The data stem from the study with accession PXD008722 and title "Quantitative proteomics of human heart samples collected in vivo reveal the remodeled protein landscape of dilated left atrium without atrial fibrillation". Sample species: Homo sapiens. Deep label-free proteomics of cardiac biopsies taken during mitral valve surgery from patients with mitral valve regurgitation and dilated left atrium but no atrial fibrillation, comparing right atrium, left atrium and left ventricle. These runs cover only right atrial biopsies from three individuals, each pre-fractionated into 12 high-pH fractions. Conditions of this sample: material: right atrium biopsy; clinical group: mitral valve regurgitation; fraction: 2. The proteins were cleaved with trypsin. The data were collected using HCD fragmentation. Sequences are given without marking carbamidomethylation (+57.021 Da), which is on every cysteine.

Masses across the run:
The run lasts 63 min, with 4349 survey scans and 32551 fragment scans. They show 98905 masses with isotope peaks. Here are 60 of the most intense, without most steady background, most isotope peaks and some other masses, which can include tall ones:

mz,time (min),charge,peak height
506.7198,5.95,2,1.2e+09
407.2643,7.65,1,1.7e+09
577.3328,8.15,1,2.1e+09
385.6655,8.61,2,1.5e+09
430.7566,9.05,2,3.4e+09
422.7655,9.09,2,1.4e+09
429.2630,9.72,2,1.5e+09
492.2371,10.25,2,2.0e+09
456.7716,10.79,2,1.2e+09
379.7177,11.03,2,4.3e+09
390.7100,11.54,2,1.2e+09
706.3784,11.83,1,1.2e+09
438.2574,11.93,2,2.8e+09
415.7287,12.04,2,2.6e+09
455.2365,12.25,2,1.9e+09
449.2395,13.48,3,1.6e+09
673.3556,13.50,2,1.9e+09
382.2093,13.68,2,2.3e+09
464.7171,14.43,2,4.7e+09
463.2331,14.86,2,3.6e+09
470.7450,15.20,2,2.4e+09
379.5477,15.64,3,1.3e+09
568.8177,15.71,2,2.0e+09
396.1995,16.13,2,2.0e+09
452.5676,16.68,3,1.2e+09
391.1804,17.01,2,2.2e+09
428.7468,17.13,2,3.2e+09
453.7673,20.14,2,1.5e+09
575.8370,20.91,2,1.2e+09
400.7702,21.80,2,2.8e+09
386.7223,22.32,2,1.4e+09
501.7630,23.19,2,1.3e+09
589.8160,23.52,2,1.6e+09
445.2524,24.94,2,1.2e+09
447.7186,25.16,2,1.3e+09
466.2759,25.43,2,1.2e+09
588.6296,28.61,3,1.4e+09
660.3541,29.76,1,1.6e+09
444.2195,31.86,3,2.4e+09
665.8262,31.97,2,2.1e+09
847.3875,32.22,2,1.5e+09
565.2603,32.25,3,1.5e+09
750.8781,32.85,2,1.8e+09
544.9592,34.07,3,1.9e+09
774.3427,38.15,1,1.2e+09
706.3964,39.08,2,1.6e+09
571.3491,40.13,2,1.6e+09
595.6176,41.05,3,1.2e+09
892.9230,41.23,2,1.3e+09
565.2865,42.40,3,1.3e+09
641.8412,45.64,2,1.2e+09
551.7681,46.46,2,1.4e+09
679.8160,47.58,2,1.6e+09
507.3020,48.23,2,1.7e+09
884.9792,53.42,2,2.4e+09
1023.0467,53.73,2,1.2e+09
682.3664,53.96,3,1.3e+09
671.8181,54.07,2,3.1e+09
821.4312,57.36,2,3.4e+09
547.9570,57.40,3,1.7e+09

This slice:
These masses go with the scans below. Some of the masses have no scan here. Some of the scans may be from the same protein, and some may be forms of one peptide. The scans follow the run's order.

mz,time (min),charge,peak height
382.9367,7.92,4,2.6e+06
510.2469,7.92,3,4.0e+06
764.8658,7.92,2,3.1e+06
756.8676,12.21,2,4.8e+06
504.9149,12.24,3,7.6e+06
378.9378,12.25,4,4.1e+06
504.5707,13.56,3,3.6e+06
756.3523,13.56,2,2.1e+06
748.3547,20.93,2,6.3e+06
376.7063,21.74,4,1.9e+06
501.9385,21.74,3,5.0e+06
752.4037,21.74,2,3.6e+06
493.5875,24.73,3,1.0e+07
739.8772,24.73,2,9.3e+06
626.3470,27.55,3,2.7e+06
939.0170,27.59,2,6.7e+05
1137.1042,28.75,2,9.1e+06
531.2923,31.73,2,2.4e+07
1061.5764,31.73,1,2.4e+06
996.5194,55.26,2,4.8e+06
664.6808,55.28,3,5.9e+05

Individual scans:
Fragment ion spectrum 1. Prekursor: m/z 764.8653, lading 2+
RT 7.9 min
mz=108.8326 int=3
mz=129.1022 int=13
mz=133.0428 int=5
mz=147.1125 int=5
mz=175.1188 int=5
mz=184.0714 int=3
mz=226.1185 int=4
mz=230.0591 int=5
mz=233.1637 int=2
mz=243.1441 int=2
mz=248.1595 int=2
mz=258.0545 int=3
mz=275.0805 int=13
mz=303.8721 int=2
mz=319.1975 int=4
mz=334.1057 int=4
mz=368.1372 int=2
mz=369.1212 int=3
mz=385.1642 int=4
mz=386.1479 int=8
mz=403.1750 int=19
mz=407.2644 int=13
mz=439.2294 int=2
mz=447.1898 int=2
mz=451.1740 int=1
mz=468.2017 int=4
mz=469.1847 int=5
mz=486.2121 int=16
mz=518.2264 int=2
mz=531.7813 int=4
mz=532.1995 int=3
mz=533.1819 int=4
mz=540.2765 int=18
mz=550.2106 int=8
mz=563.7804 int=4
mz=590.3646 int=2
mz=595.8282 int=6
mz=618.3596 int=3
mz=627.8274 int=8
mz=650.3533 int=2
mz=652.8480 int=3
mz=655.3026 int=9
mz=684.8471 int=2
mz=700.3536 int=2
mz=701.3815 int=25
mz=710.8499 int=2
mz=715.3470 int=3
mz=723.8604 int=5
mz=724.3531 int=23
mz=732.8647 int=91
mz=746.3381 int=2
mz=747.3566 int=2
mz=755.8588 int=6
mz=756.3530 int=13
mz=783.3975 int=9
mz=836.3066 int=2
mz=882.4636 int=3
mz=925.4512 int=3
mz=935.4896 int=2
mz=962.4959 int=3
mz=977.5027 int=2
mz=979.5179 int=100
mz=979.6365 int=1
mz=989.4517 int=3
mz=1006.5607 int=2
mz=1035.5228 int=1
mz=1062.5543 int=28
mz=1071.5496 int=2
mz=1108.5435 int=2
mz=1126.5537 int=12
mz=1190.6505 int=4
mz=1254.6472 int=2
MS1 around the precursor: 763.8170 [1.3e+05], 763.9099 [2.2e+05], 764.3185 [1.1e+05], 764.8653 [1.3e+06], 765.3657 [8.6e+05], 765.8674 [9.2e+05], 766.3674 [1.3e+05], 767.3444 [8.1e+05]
Fragment assignments:
y1	175.1188
y3	439.2294
y4	540.2765
y5	655.3026
y6	783.3975
y7	882.4636
y8	979.5179
y9	1126.5537
y9^2	563.7804
y10	1254.6472
y10^2	627.8274
y11^2	684.8471
b2	275.0805
b3	403.1750
b4	550.2106
b6	746.3381
b8	989.4517
y8-NH3	962.4959
y9-CH4SO	1062.5543
y9-H2O	1108.5435
y9-CH4SO^2	531.7813
y10-CH4SO	1190.6505
y10-CH4SO^2	595.8282
y11-CH4SO^2	652.8480
b2-NH3	258.0545
b3-H2O	385.1642
b3-NH3	386.1479
b4-CH4SO	486.2121
b4-H2O	532.1995
b4-NH3	533.1819
b8-CH4SO	925.4512
a1	133.0428
precursor-CH4SO^2	732.8647
precursor-H2O^2	755.8588
precursor-NH3^2	756.3530
int NK	243.1441
Suggested sequence: CNKM[Oxidation]PVKDTTYR (confidence 0.99)
From: Titin (TTN, Q8WZ42)

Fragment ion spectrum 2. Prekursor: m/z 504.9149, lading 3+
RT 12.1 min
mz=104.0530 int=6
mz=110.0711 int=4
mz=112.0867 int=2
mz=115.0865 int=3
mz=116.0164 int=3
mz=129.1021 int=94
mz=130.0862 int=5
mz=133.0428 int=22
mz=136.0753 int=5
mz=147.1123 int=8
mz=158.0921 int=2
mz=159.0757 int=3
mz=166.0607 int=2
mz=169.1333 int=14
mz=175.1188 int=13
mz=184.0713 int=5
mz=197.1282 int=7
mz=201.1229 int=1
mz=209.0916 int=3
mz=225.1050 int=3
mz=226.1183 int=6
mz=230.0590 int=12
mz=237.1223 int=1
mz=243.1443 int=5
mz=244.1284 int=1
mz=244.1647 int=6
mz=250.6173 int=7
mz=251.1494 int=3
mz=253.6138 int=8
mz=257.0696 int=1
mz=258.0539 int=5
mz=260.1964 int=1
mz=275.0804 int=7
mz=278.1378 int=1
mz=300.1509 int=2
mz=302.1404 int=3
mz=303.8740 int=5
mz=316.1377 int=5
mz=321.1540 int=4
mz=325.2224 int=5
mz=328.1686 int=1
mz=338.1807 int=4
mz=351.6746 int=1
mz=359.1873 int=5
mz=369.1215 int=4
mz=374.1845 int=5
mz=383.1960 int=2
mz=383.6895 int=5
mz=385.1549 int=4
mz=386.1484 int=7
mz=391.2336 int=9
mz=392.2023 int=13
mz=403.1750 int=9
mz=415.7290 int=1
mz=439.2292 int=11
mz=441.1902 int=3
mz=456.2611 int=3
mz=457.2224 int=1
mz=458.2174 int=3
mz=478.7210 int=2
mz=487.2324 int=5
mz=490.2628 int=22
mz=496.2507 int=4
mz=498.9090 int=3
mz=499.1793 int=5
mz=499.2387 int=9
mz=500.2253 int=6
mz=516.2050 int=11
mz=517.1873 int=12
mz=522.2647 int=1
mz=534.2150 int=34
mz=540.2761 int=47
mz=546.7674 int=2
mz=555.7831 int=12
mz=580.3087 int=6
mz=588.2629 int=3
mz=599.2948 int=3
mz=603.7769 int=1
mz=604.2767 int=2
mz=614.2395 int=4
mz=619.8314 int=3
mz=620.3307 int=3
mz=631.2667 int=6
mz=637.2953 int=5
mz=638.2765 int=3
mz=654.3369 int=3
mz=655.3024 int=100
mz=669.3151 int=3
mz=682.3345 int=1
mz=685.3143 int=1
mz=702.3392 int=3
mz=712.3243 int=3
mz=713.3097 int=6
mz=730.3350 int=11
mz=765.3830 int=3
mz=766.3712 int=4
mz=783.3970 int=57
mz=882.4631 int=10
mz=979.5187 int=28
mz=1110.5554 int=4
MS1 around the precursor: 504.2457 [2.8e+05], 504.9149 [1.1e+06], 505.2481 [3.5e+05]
Against scan 1, this peptide measures about 15.99 Da lighter. The peaks in common include scan 1's b3, y1, y3, y4, y5, y6, y7 and y8. Moved by the same mass, divided by the ion's charge: scan 1's b4 to 534.2150, b6 to 730.3350, y9 to 1110.5554, y9^2 to 555.7831, y10^2 to 619.8314.
Fragment assignments:
y1	175.1188
y2	338.1807
y3	439.2292
y4	540.2761
y5	655.3024
y6	783.3970
y6^2	392.2023
y7	882.4631
y8	979.5187
y8^2	490.2628
y9	1110.5554
y9^2	555.7831
y10^2	619.8314
b2	275.0804
b3	403.1750
b4	534.2150
b5	631.2667
b5^2	316.1377
b6	730.3350
b8^2	487.2324
y1-NH3	158.0921
y2-NH3	321.1540
y4-H2O	522.2647
y5-H2O	637.2953
y5-NH3	638.2765
y6-H2O	765.3830
y6-NH3	766.3712
y6-H2O^2	383.1960
y6-NH3^2	383.6895
b2-H2O	257.0696
b2-NH3	258.0539
b3-NH3	386.1484
b4-H2O	516.2050
b4-NH3	517.1873
b5-NH3	614.2395
b6-H2O	712.3243
b6-NH3	713.3097
b8-NH3^2	478.7210
a1	133.0428
a6	702.3392
precursor-H2O^3	498.9090
precursor-NH3^3	499.2387
int PV-CO	169.1333
int PV	197.1282
int NK	243.1443
int KD	244.1284
int PVK	325.2224
int MPV	328.1686
int NKM	374.1845
int KMPV	456.2611
immonium M	104.0530
immonium R-NH3	112.0867
immonium Y	136.0753
y10^2 13C	620.3307
Suggested sequence: CNKMPVKDTTYR (confidence 0.99)
From: Titin (TTN, Q8WZ42)

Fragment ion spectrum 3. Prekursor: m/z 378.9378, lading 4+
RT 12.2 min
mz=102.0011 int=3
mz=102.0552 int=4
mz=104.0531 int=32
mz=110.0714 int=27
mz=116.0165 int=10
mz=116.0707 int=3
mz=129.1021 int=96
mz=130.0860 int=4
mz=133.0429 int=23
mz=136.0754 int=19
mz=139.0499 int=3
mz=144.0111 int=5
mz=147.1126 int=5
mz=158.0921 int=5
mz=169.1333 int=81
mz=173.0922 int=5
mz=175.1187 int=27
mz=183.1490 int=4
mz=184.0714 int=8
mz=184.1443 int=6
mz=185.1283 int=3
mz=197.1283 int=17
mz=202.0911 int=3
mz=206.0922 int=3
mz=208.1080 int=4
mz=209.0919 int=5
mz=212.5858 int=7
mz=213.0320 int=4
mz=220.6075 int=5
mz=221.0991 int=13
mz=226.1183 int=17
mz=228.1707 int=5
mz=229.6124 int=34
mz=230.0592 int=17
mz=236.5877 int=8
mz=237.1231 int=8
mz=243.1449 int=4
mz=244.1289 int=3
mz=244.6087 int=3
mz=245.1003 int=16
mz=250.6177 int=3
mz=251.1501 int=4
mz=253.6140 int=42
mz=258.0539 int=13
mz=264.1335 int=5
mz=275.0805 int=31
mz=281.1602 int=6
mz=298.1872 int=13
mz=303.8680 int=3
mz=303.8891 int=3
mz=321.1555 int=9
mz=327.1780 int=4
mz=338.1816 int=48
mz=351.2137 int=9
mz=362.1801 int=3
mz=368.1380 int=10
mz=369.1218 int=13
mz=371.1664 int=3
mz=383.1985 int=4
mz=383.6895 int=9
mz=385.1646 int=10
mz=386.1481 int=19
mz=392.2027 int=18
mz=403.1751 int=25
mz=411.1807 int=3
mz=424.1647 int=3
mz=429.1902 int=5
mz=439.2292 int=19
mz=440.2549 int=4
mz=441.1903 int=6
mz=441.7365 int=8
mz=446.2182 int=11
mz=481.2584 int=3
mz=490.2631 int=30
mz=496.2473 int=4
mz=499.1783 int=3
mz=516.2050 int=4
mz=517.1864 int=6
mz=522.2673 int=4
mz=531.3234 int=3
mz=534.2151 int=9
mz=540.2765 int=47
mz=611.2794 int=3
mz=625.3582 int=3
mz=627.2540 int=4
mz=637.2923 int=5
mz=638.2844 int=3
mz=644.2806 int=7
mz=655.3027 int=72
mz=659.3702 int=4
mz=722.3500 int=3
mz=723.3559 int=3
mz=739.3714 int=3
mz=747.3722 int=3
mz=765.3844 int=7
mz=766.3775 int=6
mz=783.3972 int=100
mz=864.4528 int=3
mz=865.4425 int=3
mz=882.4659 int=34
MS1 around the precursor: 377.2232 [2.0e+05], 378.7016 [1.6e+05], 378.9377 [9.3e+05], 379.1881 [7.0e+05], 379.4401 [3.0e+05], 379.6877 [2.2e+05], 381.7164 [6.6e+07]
Same neutral mass as scan 2, at another charge and at about the same time. Shared peaks include scan 2's y2, y3, y4, y5, y6, y6^2, y7 and y8^2.
Fragment assignments:
y1	175.1187
y2	338.1816
y3	439.2292
y4	540.2765
y5	655.3027
y6	783.3972
y6^2	392.2027
y7	882.4659
y7^2	441.7365
y8^2	490.2631
y8^3	327.1780
b2	275.0805
b3	403.1751
b3^2	202.0911
b4	534.2151
y1-NH3	158.0921
y2-NH3	321.1555
y4-H2O	522.2673
y5-H2O	637.2923
y6-H2O	765.3844
y6-NH3	766.3775
y6-H2O^2	383.1985
y6-NH3^2	383.6895
y7-H2O	864.4528
y7-NH3	865.4425
y8-H2O^2	481.2584
b2-NH3	258.0539
b3-H2O	385.1646
b3-NH3	386.1481
b4-H2O	516.2050
b4-NH3	517.1864
a1	133.0429
int PV-CO	169.1333
int PV	197.1283
int VK	228.1707
int NK	243.1449
int KD	244.1289
immonium M	104.0531
immonium Y	136.0754
Suggested sequence: CNKMPVKDTTYR (confidence 0.99)
From: Titin (TTN, Q8WZ42)

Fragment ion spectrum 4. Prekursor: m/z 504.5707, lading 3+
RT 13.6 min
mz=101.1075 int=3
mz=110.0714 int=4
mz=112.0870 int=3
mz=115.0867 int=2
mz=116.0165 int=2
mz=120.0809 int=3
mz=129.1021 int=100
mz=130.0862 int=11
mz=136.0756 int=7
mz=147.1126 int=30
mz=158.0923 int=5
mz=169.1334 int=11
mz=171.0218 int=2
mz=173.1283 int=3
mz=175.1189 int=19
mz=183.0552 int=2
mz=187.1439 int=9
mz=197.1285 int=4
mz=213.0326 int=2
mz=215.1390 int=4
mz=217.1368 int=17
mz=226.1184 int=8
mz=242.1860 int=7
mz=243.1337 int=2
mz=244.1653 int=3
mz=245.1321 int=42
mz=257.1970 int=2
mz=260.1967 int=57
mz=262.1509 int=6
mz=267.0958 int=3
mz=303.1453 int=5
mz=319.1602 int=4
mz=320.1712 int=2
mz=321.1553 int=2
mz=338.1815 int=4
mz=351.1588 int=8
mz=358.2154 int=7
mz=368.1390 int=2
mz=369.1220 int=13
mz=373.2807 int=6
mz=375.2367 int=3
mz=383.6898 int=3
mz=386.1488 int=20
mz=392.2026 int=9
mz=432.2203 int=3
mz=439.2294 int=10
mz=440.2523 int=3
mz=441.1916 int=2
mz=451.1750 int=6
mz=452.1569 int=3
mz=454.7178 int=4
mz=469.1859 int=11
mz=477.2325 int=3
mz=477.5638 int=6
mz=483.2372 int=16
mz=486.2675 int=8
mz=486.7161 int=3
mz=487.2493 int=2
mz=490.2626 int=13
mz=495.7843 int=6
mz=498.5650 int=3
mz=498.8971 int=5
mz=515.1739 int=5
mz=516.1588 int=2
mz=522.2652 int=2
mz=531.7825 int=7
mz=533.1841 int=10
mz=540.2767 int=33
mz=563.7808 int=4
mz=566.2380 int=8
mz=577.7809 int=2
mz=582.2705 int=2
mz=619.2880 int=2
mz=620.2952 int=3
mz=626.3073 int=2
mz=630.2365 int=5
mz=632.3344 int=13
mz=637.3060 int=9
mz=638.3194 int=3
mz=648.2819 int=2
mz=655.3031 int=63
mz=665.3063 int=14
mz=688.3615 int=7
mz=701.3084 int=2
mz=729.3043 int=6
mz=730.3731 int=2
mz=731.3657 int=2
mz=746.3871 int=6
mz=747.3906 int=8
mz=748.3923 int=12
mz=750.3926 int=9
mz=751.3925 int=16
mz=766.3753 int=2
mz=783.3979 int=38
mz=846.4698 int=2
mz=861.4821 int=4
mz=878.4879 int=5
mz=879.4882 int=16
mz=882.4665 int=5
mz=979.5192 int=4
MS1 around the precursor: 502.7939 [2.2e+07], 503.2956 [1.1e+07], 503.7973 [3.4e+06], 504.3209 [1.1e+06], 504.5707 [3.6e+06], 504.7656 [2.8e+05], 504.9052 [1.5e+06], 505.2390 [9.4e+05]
Relative to scan 1, the neutral mass is about 17.03 Da lighter. Shared peaks include scan 1's y1, y3, y4, y5, y6, y7, y8 and y9^2. Moved by the same mass: scan 1's b3 to 386.1488, b4 to 533.1841, b6 to 729.3043.
Fragment assignments:
y1	175.1189
y2	338.1815
y3	439.2294
y4	540.2767
y5	655.3031
y6	783.3979
y6^2	392.2026
y7	882.4665
y8	979.5192
y8^2	490.2626
y9^2	563.7808
b3	386.1488
b4	533.1841
b4^2	267.0958
b5	630.2365
b6	729.3043
b8^2	486.7161
y1-NH3	158.0923
y2-H2O	320.1712
y2-NH3	321.1553
y4-H2O	522.2652
y6-NH3	766.3753
y6-NH3^2	383.6898
y9-CH4SO^2	531.7825
b3-H2O	368.1390
b3-NH3	369.1220
b4-CH4SO	469.1859
b4-H2O	515.1739
b4-NH3	516.1588
b5-CH4SO	566.2380
b6-CH4SO	665.3063
a6	701.3084
precursor-CH4SO^3	483.2372
precursor-H2O^3	498.5650
precursor-NH3^3	498.8971
int PVKD	440.2523
immonium K	101.1075
immonium R-NH3	112.0870
immonium Y	136.0756
Suggested sequence: CN[Ammonia-loss]KM[Oxidation]PVKDTTYR (confidence 0.75) or another sequence or form (confidence 0.25)
From: Titin (TTN, Q8WZ42), if the peptide is right

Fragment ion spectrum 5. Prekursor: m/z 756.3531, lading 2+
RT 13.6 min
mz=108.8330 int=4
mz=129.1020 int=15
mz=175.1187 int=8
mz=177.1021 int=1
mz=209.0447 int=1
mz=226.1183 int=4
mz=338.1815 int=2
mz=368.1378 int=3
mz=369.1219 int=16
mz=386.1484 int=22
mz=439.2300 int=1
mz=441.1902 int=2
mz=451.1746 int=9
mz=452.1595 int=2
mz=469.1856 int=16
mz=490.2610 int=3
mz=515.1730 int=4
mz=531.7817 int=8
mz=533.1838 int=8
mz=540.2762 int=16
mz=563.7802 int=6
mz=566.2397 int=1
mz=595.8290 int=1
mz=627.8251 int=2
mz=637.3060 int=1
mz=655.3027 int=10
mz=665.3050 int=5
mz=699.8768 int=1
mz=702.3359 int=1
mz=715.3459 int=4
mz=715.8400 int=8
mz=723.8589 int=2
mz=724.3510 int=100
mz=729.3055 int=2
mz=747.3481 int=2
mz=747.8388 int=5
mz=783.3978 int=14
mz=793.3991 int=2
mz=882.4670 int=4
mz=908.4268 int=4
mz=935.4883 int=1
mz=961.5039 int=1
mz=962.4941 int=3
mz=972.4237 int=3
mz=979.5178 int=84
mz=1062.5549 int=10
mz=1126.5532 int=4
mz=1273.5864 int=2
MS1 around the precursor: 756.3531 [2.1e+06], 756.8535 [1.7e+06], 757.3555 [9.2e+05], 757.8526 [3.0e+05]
Against scan 1, the neutral mass is about 17.02 Da lighter. Recurring here: that scan's y4, y5, y6, y7, y8, y9, y9^2 and y10^2. Shifted by that mass: that scan's b3 to 386.1484, b4 to 533.1838, b6 to 729.3055, b8 to 972.4237.
Fragment assignments:
y1	175.1187
y2	338.1815
y3	439.2300
y4	540.2762
y5	655.3027
y6	783.3978
y7	882.4670
y8	979.5178
y8^2	490.2610
y9	1126.5532
y9^2	563.7802
y10^2	627.8251
b3	386.1484
b4	533.1838
b6	729.3055
b8	972.4237
y8-H2O	961.5039
y8-NH3	962.4941
y9-CH4SO	1062.5549
y9-CH4SO^2	531.7817
y10-CH4SO^2	595.8290
b3-H2O	368.1378
b3-NH3	369.1219
b4-CH4SO	469.1856
b4-H2O	515.1730
b5-CH4SO	566.2397
b6-CH4SO	665.3050
b7-CH4SO	793.3991
b8-CH4SO	908.4268
b11-CH4SO	1273.5864
precursor-CH4SO^2	724.3510
precursor-H2O^2	747.3481
precursor-NH3^2	747.8388
int N[Ammonia-loss]K	226.1183
Suggested sequence: CN[Ammonia-loss]KM[Oxidation]PVKDTTYR (confidence 0.90)
From: Titin (TTN, Q8WZ42)

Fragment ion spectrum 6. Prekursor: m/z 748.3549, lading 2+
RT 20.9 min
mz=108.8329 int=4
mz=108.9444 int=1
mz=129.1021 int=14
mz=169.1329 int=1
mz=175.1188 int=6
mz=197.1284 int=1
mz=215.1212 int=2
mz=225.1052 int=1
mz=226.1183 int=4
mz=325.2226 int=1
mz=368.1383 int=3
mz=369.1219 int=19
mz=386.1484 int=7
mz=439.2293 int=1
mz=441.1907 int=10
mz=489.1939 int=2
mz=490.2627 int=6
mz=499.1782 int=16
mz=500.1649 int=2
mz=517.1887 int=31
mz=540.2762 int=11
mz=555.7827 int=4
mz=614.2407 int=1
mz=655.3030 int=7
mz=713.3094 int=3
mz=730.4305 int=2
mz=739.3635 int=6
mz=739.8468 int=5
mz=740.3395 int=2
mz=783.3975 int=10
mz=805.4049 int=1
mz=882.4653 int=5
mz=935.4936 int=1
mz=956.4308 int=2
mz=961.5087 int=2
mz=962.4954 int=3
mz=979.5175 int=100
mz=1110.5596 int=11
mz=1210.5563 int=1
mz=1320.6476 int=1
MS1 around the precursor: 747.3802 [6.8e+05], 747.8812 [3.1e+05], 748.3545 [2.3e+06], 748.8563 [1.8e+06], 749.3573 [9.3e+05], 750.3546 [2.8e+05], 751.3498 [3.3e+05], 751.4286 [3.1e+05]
Relative to scan 5, this peptide measures about 16.00 Da lighter. Recurring here: scan 5's y1, y3, y4, y5, y6, y7, y8 and y8^2. Shifted by that mass, divided by the ion's charge: that scan's b4 to 517.1887, b6 to 713.3094, b8 to 956.4308, y9 to 1110.5596, y9^2 to 555.7827.
Fragment assignments:
y1	175.1188
y3	439.2293
y4	540.2762
y5	655.3030
y6	783.3975
y7	882.4653
y8	979.5175
y8^2	490.2627
y9	1110.5596
y9^2	555.7827
b3	386.1484
b4	517.1887
b5	614.2407
b6	713.3094
b8	956.4308
y8-H2O	961.5087
y8-NH3	962.4954
b3-H2O	368.1383
b3-NH3	369.1219
b4-H2O	499.1782
b4-NH3	500.1649
a4	489.1939
precursor-NH3^2	739.8468
int PV-CO	169.1329
int PV	197.1284
int N[Ammonia-loss]K	226.1183
int PVK	325.2226
Suggested sequence: CN[Ammonia-loss]KMPVKDTTYR (confidence 0.75) or another sequence or form (confidence 0.25)
From: Titin (TTN, Q8WZ42), if the peptide is right

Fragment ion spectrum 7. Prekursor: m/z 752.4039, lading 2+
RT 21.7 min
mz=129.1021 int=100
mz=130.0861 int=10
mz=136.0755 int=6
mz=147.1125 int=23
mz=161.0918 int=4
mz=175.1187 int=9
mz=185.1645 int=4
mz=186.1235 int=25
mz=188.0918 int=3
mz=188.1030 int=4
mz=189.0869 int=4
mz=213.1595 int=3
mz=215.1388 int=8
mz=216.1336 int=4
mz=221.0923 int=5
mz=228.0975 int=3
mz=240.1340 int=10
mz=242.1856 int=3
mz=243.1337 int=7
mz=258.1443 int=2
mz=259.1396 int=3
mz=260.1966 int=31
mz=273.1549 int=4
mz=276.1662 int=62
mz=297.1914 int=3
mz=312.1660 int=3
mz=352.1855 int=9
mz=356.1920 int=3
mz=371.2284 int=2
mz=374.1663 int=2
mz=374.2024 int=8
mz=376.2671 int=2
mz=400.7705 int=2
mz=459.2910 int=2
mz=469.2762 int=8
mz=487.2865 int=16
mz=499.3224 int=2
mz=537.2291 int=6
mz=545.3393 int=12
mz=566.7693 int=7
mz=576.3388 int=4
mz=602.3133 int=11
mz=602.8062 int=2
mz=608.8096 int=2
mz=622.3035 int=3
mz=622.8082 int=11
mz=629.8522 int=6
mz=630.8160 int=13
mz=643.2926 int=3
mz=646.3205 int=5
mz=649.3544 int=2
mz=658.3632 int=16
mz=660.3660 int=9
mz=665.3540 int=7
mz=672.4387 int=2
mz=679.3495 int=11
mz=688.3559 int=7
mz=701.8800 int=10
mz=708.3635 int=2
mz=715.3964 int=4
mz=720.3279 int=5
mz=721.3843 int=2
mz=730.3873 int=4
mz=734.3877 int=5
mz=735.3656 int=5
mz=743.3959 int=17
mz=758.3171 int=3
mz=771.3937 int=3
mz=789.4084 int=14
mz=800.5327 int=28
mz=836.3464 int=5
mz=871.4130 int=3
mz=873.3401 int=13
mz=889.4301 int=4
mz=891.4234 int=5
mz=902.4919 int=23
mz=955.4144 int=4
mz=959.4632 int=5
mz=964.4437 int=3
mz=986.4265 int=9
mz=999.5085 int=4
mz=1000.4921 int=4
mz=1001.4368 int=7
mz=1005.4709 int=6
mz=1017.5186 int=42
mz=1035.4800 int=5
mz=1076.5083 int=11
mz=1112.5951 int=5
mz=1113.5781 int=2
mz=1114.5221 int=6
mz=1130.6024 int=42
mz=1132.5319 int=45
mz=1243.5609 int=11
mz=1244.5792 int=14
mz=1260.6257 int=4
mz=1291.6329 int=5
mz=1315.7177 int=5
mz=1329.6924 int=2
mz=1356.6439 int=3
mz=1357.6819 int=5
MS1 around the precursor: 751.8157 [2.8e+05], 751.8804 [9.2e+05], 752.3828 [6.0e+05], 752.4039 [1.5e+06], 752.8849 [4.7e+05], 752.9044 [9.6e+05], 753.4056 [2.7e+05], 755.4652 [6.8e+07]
Fragment assignments:
y1	147.1125
y2	260.1966
y4	545.3393
y5	660.3660
y6	789.4084
y7	902.4919
y8	1017.5186
y9	1130.6024
y10^2	629.8522
y11	1315.7177
y11^2	658.3632
y12^2	701.8800
b2	189.0869
b4	374.2024
b5	487.2865
b6	602.3133
b7	715.3964
b9	959.4632
b11^2	622.8082
b12	1357.6819
b12^2	679.3495
y1-H2O	129.1021
y1-NH3	130.0861
y2-H2O	242.1856
y3-H2O	371.2284
y6-H2O	771.3937
y8-H2O	999.5085
y8-NH3	1000.4921
y9-H2O	1112.5951
y9-NH3	1113.5781
y11-H2O^2	649.3544
b3-H2O	228.0975
b4-H2O	356.1920
b5-H2O	469.2762
a2	161.0918
a5	459.2910
a12	1329.6924
precursor-H2O^2	743.3959
int SGK	273.1549
Suggested sequence: TSGKLDIEDREIK (confidence 0.99)
From: Titin (TTN, Q8WZ42)

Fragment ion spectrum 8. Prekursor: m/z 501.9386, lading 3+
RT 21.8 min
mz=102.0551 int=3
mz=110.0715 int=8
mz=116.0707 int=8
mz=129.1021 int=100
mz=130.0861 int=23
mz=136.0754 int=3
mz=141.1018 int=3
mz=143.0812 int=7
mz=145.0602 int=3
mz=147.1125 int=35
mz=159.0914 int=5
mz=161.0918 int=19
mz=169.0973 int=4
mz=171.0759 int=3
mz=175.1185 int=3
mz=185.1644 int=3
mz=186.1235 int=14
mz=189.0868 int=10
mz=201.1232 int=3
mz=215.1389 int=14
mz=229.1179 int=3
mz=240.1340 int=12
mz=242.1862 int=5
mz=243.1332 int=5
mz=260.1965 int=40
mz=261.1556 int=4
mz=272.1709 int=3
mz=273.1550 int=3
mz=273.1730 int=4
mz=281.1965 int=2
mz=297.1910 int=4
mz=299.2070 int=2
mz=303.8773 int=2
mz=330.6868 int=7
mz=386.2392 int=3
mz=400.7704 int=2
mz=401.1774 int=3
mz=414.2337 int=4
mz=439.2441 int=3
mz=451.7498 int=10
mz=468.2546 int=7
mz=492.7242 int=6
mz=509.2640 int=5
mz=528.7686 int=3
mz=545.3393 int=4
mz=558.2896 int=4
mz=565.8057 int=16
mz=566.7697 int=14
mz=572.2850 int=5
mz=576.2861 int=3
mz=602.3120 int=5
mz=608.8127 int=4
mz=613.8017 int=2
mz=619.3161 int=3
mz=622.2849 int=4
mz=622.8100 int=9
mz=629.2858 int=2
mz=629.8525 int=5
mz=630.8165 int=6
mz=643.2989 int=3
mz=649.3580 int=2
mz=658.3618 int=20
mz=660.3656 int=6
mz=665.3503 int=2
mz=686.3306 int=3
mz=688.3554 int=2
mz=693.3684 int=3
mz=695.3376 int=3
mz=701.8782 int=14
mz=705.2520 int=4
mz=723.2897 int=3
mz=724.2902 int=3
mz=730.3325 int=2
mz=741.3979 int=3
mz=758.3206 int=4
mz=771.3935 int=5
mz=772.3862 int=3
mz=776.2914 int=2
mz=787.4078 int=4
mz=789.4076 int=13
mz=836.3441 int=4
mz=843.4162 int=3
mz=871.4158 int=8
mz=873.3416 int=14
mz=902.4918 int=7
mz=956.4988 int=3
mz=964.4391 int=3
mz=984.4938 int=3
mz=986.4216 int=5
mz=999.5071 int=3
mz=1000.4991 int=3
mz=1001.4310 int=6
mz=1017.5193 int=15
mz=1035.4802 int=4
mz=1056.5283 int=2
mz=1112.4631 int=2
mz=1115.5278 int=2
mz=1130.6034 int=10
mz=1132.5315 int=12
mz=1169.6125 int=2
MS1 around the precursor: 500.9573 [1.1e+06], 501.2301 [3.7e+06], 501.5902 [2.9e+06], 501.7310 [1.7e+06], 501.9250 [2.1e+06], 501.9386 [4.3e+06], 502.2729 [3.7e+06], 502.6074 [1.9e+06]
The same neutral mass as scan 7, at another charge and at about the same time. Recurring here: that scan's y5, y6, y7, y8, y9, y10^2, y11^2 and y12^2.
Fragment assignments:
y1	147.1125
y2	260.1965
y4	545.3393
y4^2	273.1730
y5	660.3656
y5^2	330.6868
y6	789.4076
y7	902.4918
y7^2	451.7498
y8	1017.5193
y8^2	509.2640
y9	1130.6034
y9^2	565.8057
y10^2	629.8525
y11^2	658.3618
y11^3	439.2441
y12^2	701.8782
y12^3	468.2546
b2	189.0868
b6	602.3120
b10^2	558.2896
b11^2	622.8100
y1-H2O	129.1021
y1-NH3	130.0861
y2-H2O	242.1862
y6-H2O	771.3935
y6-NH3	772.3862
y8-H2O	999.5071
y8-NH3	1000.4991
y11-H2O^2	649.3580
y12-NH3^2	693.3684
b2-H2O	171.0759
b11-H2O^2	613.8017
a2	161.0918
int SG	145.0602
int GK	186.1235
int LD-CO	201.1232
int IE-CO	215.1389
int LD	229.1179
int IE	243.1332
int SGK	273.1550
int GKL	299.2070
int SGKL	386.2392
int EDR	401.1774
int GKLD	414.2337
immonium E	102.0551
Suggested sequence: TSGKLDIEDREIK (confidence 0.99)
From: Titin (TTN, Q8WZ42)

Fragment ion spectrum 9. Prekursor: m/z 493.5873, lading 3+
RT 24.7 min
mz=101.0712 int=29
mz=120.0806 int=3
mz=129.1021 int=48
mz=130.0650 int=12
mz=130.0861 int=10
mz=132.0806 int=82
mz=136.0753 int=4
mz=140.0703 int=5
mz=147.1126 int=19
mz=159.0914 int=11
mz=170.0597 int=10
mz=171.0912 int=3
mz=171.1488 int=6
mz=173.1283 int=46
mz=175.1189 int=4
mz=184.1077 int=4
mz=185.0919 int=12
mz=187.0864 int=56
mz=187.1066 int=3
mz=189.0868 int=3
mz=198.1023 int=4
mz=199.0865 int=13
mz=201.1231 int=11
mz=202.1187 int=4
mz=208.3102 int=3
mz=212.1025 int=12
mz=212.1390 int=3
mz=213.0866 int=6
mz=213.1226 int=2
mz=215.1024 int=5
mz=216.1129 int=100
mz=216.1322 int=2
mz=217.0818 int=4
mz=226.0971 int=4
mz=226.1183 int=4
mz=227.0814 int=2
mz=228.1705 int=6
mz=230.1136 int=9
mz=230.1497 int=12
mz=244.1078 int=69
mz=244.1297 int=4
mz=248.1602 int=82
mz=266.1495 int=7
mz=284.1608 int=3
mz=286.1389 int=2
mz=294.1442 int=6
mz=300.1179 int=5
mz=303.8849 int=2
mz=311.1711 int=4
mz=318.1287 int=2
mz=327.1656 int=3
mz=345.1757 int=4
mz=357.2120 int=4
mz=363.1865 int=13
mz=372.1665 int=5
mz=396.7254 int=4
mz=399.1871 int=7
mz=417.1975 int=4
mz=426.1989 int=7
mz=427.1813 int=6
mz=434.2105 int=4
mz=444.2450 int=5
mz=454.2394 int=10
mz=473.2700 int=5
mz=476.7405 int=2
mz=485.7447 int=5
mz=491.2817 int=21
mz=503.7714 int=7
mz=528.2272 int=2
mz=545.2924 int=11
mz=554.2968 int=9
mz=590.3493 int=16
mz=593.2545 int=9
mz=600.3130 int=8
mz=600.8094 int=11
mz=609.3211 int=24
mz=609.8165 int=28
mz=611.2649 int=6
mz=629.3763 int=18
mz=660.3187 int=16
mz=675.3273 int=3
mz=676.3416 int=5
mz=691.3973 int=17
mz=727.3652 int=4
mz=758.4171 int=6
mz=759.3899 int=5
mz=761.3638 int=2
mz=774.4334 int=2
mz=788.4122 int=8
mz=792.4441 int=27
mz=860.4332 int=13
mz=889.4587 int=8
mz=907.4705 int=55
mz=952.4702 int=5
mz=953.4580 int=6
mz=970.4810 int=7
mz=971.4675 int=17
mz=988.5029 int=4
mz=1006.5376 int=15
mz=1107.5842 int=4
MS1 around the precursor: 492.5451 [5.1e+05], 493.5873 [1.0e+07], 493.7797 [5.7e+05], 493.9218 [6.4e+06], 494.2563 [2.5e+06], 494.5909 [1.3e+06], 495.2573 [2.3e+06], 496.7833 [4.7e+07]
Fragment assignments:
y1	147.1126
y2	248.1602
y3	363.1865
y4	491.2817
y5	590.3493
y6	691.3973
y7	792.4441
y7^2	396.7254
y8	907.4705
y8^2	454.2394
y9	1006.5376
y9^2	503.7714
y10	1107.5842
y10^2	554.2968
b2	244.1078
b3	372.1665
y1-H2O	129.1021
y1-NH3	130.0861
y2-H2O	230.1497
y3-H2O	345.1757
y4-H2O	473.2700
y7-H2O	774.4334
y8-H2O	889.4587
y10-H2O^2	545.2924
y11-H2O^2	609.3211
y11-NH3^2	609.8165
b2-H2O	226.0971
a2	216.1129
int TV-CO	173.1283
int VD-CO	187.1066
int DT-CO	189.0868
int TV	201.1231
int QT-CO	202.1187
int QT-H2O	212.1025
int VD	215.1024
int KD-CO	216.1322
int DT	217.0818
int VK	228.1705
int QT	230.1136
int KD	244.1297
int DTT-H2O	300.1179
int DTT	318.1287
int TVDT	417.1975
int TVKD	444.2450
immonium Q	101.0712
immonium W	159.0914
Suggested sequence: GWQTVDTTVKDTK (confidence 0.98)
From: Titin (TTN, Q8WZ42)

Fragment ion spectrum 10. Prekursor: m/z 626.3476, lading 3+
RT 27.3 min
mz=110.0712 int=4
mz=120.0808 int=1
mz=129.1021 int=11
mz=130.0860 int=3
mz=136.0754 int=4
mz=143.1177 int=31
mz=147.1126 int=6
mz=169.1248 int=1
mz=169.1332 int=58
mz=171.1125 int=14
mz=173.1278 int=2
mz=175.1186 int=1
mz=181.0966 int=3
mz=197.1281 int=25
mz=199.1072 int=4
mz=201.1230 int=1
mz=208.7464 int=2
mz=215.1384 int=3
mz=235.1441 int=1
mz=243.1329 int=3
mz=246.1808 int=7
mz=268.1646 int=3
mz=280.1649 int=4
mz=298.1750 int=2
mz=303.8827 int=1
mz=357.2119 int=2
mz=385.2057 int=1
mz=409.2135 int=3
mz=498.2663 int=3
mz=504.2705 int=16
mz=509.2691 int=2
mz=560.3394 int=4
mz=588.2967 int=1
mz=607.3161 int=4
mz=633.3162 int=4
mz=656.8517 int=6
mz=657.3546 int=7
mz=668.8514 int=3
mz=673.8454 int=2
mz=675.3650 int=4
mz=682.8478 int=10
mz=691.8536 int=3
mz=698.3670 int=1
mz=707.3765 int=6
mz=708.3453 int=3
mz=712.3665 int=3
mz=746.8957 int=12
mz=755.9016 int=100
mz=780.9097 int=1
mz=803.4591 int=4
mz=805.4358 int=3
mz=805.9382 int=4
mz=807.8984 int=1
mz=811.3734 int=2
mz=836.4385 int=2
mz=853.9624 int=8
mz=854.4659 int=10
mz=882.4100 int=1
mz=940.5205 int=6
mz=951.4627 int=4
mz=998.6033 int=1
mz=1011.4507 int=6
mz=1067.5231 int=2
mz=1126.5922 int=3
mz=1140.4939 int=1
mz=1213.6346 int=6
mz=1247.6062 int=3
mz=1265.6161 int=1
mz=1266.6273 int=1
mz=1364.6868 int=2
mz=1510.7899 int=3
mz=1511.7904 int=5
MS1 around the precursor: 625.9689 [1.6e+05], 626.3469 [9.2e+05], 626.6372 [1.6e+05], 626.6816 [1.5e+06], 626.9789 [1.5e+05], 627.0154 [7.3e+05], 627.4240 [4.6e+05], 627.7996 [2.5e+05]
Fragment assignments:
y1	147.1126
y2	246.1808
y5	560.3394
y6	675.3650
y7	803.4591
y8	940.5205
y9	1126.5922
y10	1213.6346
y10^2	607.3161
y11^2	656.8517
y12^2	707.3765
y13	1510.7899
y13^2	755.9016
y14^2	805.4358
y15^2	853.9624
b2	171.1125
b3	268.1646
y1-H2O	129.1021
y1-NH3	130.0860
y3-H2O	357.2119
y6-H2O	657.3546
y12-H2O^2	698.3670
y13-H2O^2	746.8957
a2	143.1177
int VP-CO	169.1332
int TV-CO	173.1278
int PT-H2O	181.0966
int VP	197.1281
int PT	199.1072
int TV	201.1230
int VPT-H2O	280.1649
int VPT	298.1750
int PTVS	385.2057
int PTVSWH	708.3453
immonium H	110.0712
y14^2 13C	805.9382
y15^2 13C	854.4659
y13 13C	1511.7904
Suggested sequence: AVPVPTVSWHKDGKEVK (confidence 0.99)
From: Titin (TTN, Q8WZ42)
Probable co-eluting peptide: IEEACEIYAR (2+, m/z 627.29): y1 175.1186, b2 243.1329, y6 811.3734, y7 882.4100, y8 1011.4507, y9 1140.4939

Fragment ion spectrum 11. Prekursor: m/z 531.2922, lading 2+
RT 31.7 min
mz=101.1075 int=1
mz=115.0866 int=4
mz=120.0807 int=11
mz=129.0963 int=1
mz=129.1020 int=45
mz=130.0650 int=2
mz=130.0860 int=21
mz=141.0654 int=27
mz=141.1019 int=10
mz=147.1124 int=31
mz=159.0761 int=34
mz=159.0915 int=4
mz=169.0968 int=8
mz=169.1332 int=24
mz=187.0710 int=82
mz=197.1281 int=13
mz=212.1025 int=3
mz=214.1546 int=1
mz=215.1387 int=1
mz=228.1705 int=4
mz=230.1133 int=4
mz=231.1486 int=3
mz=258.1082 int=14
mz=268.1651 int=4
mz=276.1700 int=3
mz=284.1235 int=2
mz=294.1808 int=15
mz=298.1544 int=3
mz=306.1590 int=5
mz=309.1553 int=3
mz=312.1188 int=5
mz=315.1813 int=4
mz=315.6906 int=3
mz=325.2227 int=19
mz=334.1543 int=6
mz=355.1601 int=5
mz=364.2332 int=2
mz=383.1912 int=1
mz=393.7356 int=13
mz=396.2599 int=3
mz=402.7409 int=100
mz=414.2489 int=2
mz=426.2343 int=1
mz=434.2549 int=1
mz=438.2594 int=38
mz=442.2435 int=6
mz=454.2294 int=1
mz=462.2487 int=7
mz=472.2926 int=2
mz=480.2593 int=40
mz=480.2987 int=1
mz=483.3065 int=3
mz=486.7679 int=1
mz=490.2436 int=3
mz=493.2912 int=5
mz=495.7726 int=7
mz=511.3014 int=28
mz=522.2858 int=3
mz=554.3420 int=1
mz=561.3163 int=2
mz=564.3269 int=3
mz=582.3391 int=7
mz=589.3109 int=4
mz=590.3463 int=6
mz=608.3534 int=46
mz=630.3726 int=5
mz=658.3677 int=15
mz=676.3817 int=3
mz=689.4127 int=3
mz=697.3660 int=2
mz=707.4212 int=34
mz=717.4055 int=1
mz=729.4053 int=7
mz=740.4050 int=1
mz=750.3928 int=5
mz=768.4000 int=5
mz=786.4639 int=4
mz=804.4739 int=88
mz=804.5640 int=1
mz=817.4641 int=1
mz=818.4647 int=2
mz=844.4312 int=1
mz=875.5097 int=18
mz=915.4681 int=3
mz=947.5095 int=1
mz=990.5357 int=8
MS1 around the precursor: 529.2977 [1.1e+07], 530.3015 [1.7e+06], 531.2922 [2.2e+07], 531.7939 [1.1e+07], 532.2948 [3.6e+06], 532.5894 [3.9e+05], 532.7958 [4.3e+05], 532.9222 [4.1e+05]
Fragment assignments:
y1	147.1124
y2	294.1808
y3	480.2593
y4	608.3534
y5	707.4212
y6	804.4739
y6^2	402.7409
y7	875.5097
y7^2	438.2594
y8	990.5357
y8^2	495.7726
b2	187.0710
b3	258.1082
b4	355.1601
b5	454.2294
b7	768.4000
b8	915.4681
y1-H2O	129.1020
y1-NH3	130.0860
y2-H2O	276.1700
y3-H2O	462.2487
y4-H2O	590.3463
y8-H2O^2	486.7679
b7-H2O	750.3928
a2	159.0761
a3	230.1133
a5	426.2343
a7	740.4050
precursor-H2O^2	522.2858
int AP-CO	141.1019
int AP	169.0968
int PV-CO	169.1332
int PV	197.1281
int VK	228.1705
int APV	268.1651
int DAP	284.1235
int WF-CO	306.1590
int KW	315.1813
int PVK	325.2227
int WF	334.1543
int DAPV	383.1912
int APVK	396.2599
int VKW	414.2489
int PVKW	511.3014
int VKWF	561.3163
int PVKWF	658.3677
immonium K	101.1075
immonium F	120.0807
immonium W	159.0915
Suggested sequence: ADAPVKWFK (confidence 0.99)
From: Titin (TTN, Q8WZ42)

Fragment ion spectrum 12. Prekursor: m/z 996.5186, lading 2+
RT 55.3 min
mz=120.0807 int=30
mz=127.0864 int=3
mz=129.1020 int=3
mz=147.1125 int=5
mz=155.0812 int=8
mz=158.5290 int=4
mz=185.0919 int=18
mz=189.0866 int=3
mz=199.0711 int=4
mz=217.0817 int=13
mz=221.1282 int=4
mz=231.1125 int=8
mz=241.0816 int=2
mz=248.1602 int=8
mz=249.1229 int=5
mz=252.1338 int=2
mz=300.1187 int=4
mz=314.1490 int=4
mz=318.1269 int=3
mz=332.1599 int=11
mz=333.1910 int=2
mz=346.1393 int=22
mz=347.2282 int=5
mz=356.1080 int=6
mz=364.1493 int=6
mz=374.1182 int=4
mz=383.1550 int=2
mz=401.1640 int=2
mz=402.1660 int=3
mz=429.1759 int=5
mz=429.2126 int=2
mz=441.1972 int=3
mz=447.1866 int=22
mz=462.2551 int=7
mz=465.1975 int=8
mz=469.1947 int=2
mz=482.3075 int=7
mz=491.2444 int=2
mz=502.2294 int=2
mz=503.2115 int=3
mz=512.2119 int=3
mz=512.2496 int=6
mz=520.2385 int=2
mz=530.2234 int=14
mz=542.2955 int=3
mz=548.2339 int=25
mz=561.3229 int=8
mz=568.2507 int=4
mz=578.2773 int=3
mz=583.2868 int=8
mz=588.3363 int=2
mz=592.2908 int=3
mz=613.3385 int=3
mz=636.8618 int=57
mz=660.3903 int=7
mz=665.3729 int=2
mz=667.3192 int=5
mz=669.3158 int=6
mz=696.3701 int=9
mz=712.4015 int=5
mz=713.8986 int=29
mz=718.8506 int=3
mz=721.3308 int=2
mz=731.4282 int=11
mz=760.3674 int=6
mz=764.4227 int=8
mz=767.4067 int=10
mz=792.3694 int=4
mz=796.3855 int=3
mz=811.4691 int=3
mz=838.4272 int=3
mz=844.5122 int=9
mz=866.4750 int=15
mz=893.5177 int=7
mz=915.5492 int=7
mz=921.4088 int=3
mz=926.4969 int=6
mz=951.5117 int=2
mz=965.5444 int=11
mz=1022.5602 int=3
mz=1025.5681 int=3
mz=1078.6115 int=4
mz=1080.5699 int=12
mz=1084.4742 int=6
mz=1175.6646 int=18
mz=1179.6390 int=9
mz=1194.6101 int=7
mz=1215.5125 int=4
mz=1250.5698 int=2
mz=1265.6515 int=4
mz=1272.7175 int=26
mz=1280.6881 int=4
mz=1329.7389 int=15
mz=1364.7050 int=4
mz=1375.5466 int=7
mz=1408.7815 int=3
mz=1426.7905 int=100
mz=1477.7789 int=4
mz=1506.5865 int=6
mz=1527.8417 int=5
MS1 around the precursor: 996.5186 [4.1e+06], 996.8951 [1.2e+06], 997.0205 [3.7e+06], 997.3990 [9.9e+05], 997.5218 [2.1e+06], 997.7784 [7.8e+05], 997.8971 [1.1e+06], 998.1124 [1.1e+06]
Fragment assignments:
y1	147.1125
y2	248.1602
y3	347.2282
y4	462.2551
y5	561.3229
y6	660.3903
y7	731.4282
y8	844.5122
y9	915.5492
y10	1078.6115
y11	1175.6646
y11^2	588.3363
y12	1272.7175
y12^2	636.8618
y13	1329.7389
y13^2	665.3729
y14	1426.7905
y14^2	713.8986
y15	1527.8417
y15^2	764.4227
b2	217.0817
b3	364.1493
b4	465.1975
y1-H2O	129.1020
y14-H2O	1408.7815
b2-H2O	199.0711
b3-H2O	346.1393
b4-H2O	447.1866
b5-H2O	548.2339
a2	189.0866
int PG-CO	127.0864
int PG	155.0812
int TF-CO	221.1282
int TF-H2O	231.1125
int TF	249.1229
int PGP	252.1338
int PYA	332.1599
int PPYA	429.2126
int PGPPY	512.2496
int PPYAL	542.2955
int PGPPYA	583.2868
immonium F	120.0807
Suggested sequence: DTFTTPGPPYALAVVDVTK (confidence 0.99)
From: Titin (TTN, Q8WZ42)

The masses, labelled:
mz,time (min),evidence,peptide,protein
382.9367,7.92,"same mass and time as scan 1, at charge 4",CNKM[Oxidation]PVKDTTYR,TTN
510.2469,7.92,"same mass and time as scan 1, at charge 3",CNKM[Oxidation]PVKDTTYR,TTN
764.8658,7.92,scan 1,CNKM[Oxidation]PVKDTTYR,TTN
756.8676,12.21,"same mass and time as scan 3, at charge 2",CNKMPVKDTTYR,TTN
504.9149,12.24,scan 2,CNKMPVKDTTYR,TTN
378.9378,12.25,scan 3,CNKMPVKDTTYR,TTN
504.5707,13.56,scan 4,CN[Ammonia-loss]KM[Oxidation]PVKDTTYR (uncertain),"TTN, if the peptide is right"
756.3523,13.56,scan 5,CN[Ammonia-loss]KM[Oxidation]PVKDTTYR,TTN
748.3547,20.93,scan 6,CN[Ammonia-loss]KMPVKDTTYR (uncertain),"TTN, if the peptide is right"
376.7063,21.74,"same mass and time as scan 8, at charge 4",TSGKLDIEDREIK,TTN
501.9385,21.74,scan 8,TSGKLDIEDREIK,TTN
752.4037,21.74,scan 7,TSGKLDIEDREIK,TTN
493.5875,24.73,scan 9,GWQTVDTTVKDTK,TTN
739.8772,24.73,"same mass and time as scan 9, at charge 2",GWQTVDTTVKDTK,TTN
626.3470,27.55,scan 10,AVPVPTVSWHKDGKEVK,TTN
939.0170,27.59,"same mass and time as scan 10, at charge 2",AVPVPTVSWHKDGKEVK,TTN
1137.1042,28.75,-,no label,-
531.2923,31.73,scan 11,ADAPVKWFK,TTN
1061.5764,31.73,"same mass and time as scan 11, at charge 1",ADAPVKWFK,TTN
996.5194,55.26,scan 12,DTFTTPGPPYALAVVDVTK,TTN
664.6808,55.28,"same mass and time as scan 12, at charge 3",DTFTTPGPPYALAVVDVTK,TTN

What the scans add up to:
- Scans 1, 2, 3, 5, 7, 8, 9, 10, 11 and 12: 6 peptides of Titin (TTN, Q8WZ42). These scans cover residues 12971-12979, 13023-13035, 14859-14870, 15056-15068, 15106-15124 and 15339-15355 of its 34350 residues. Scans 4 and 6 may belong here too.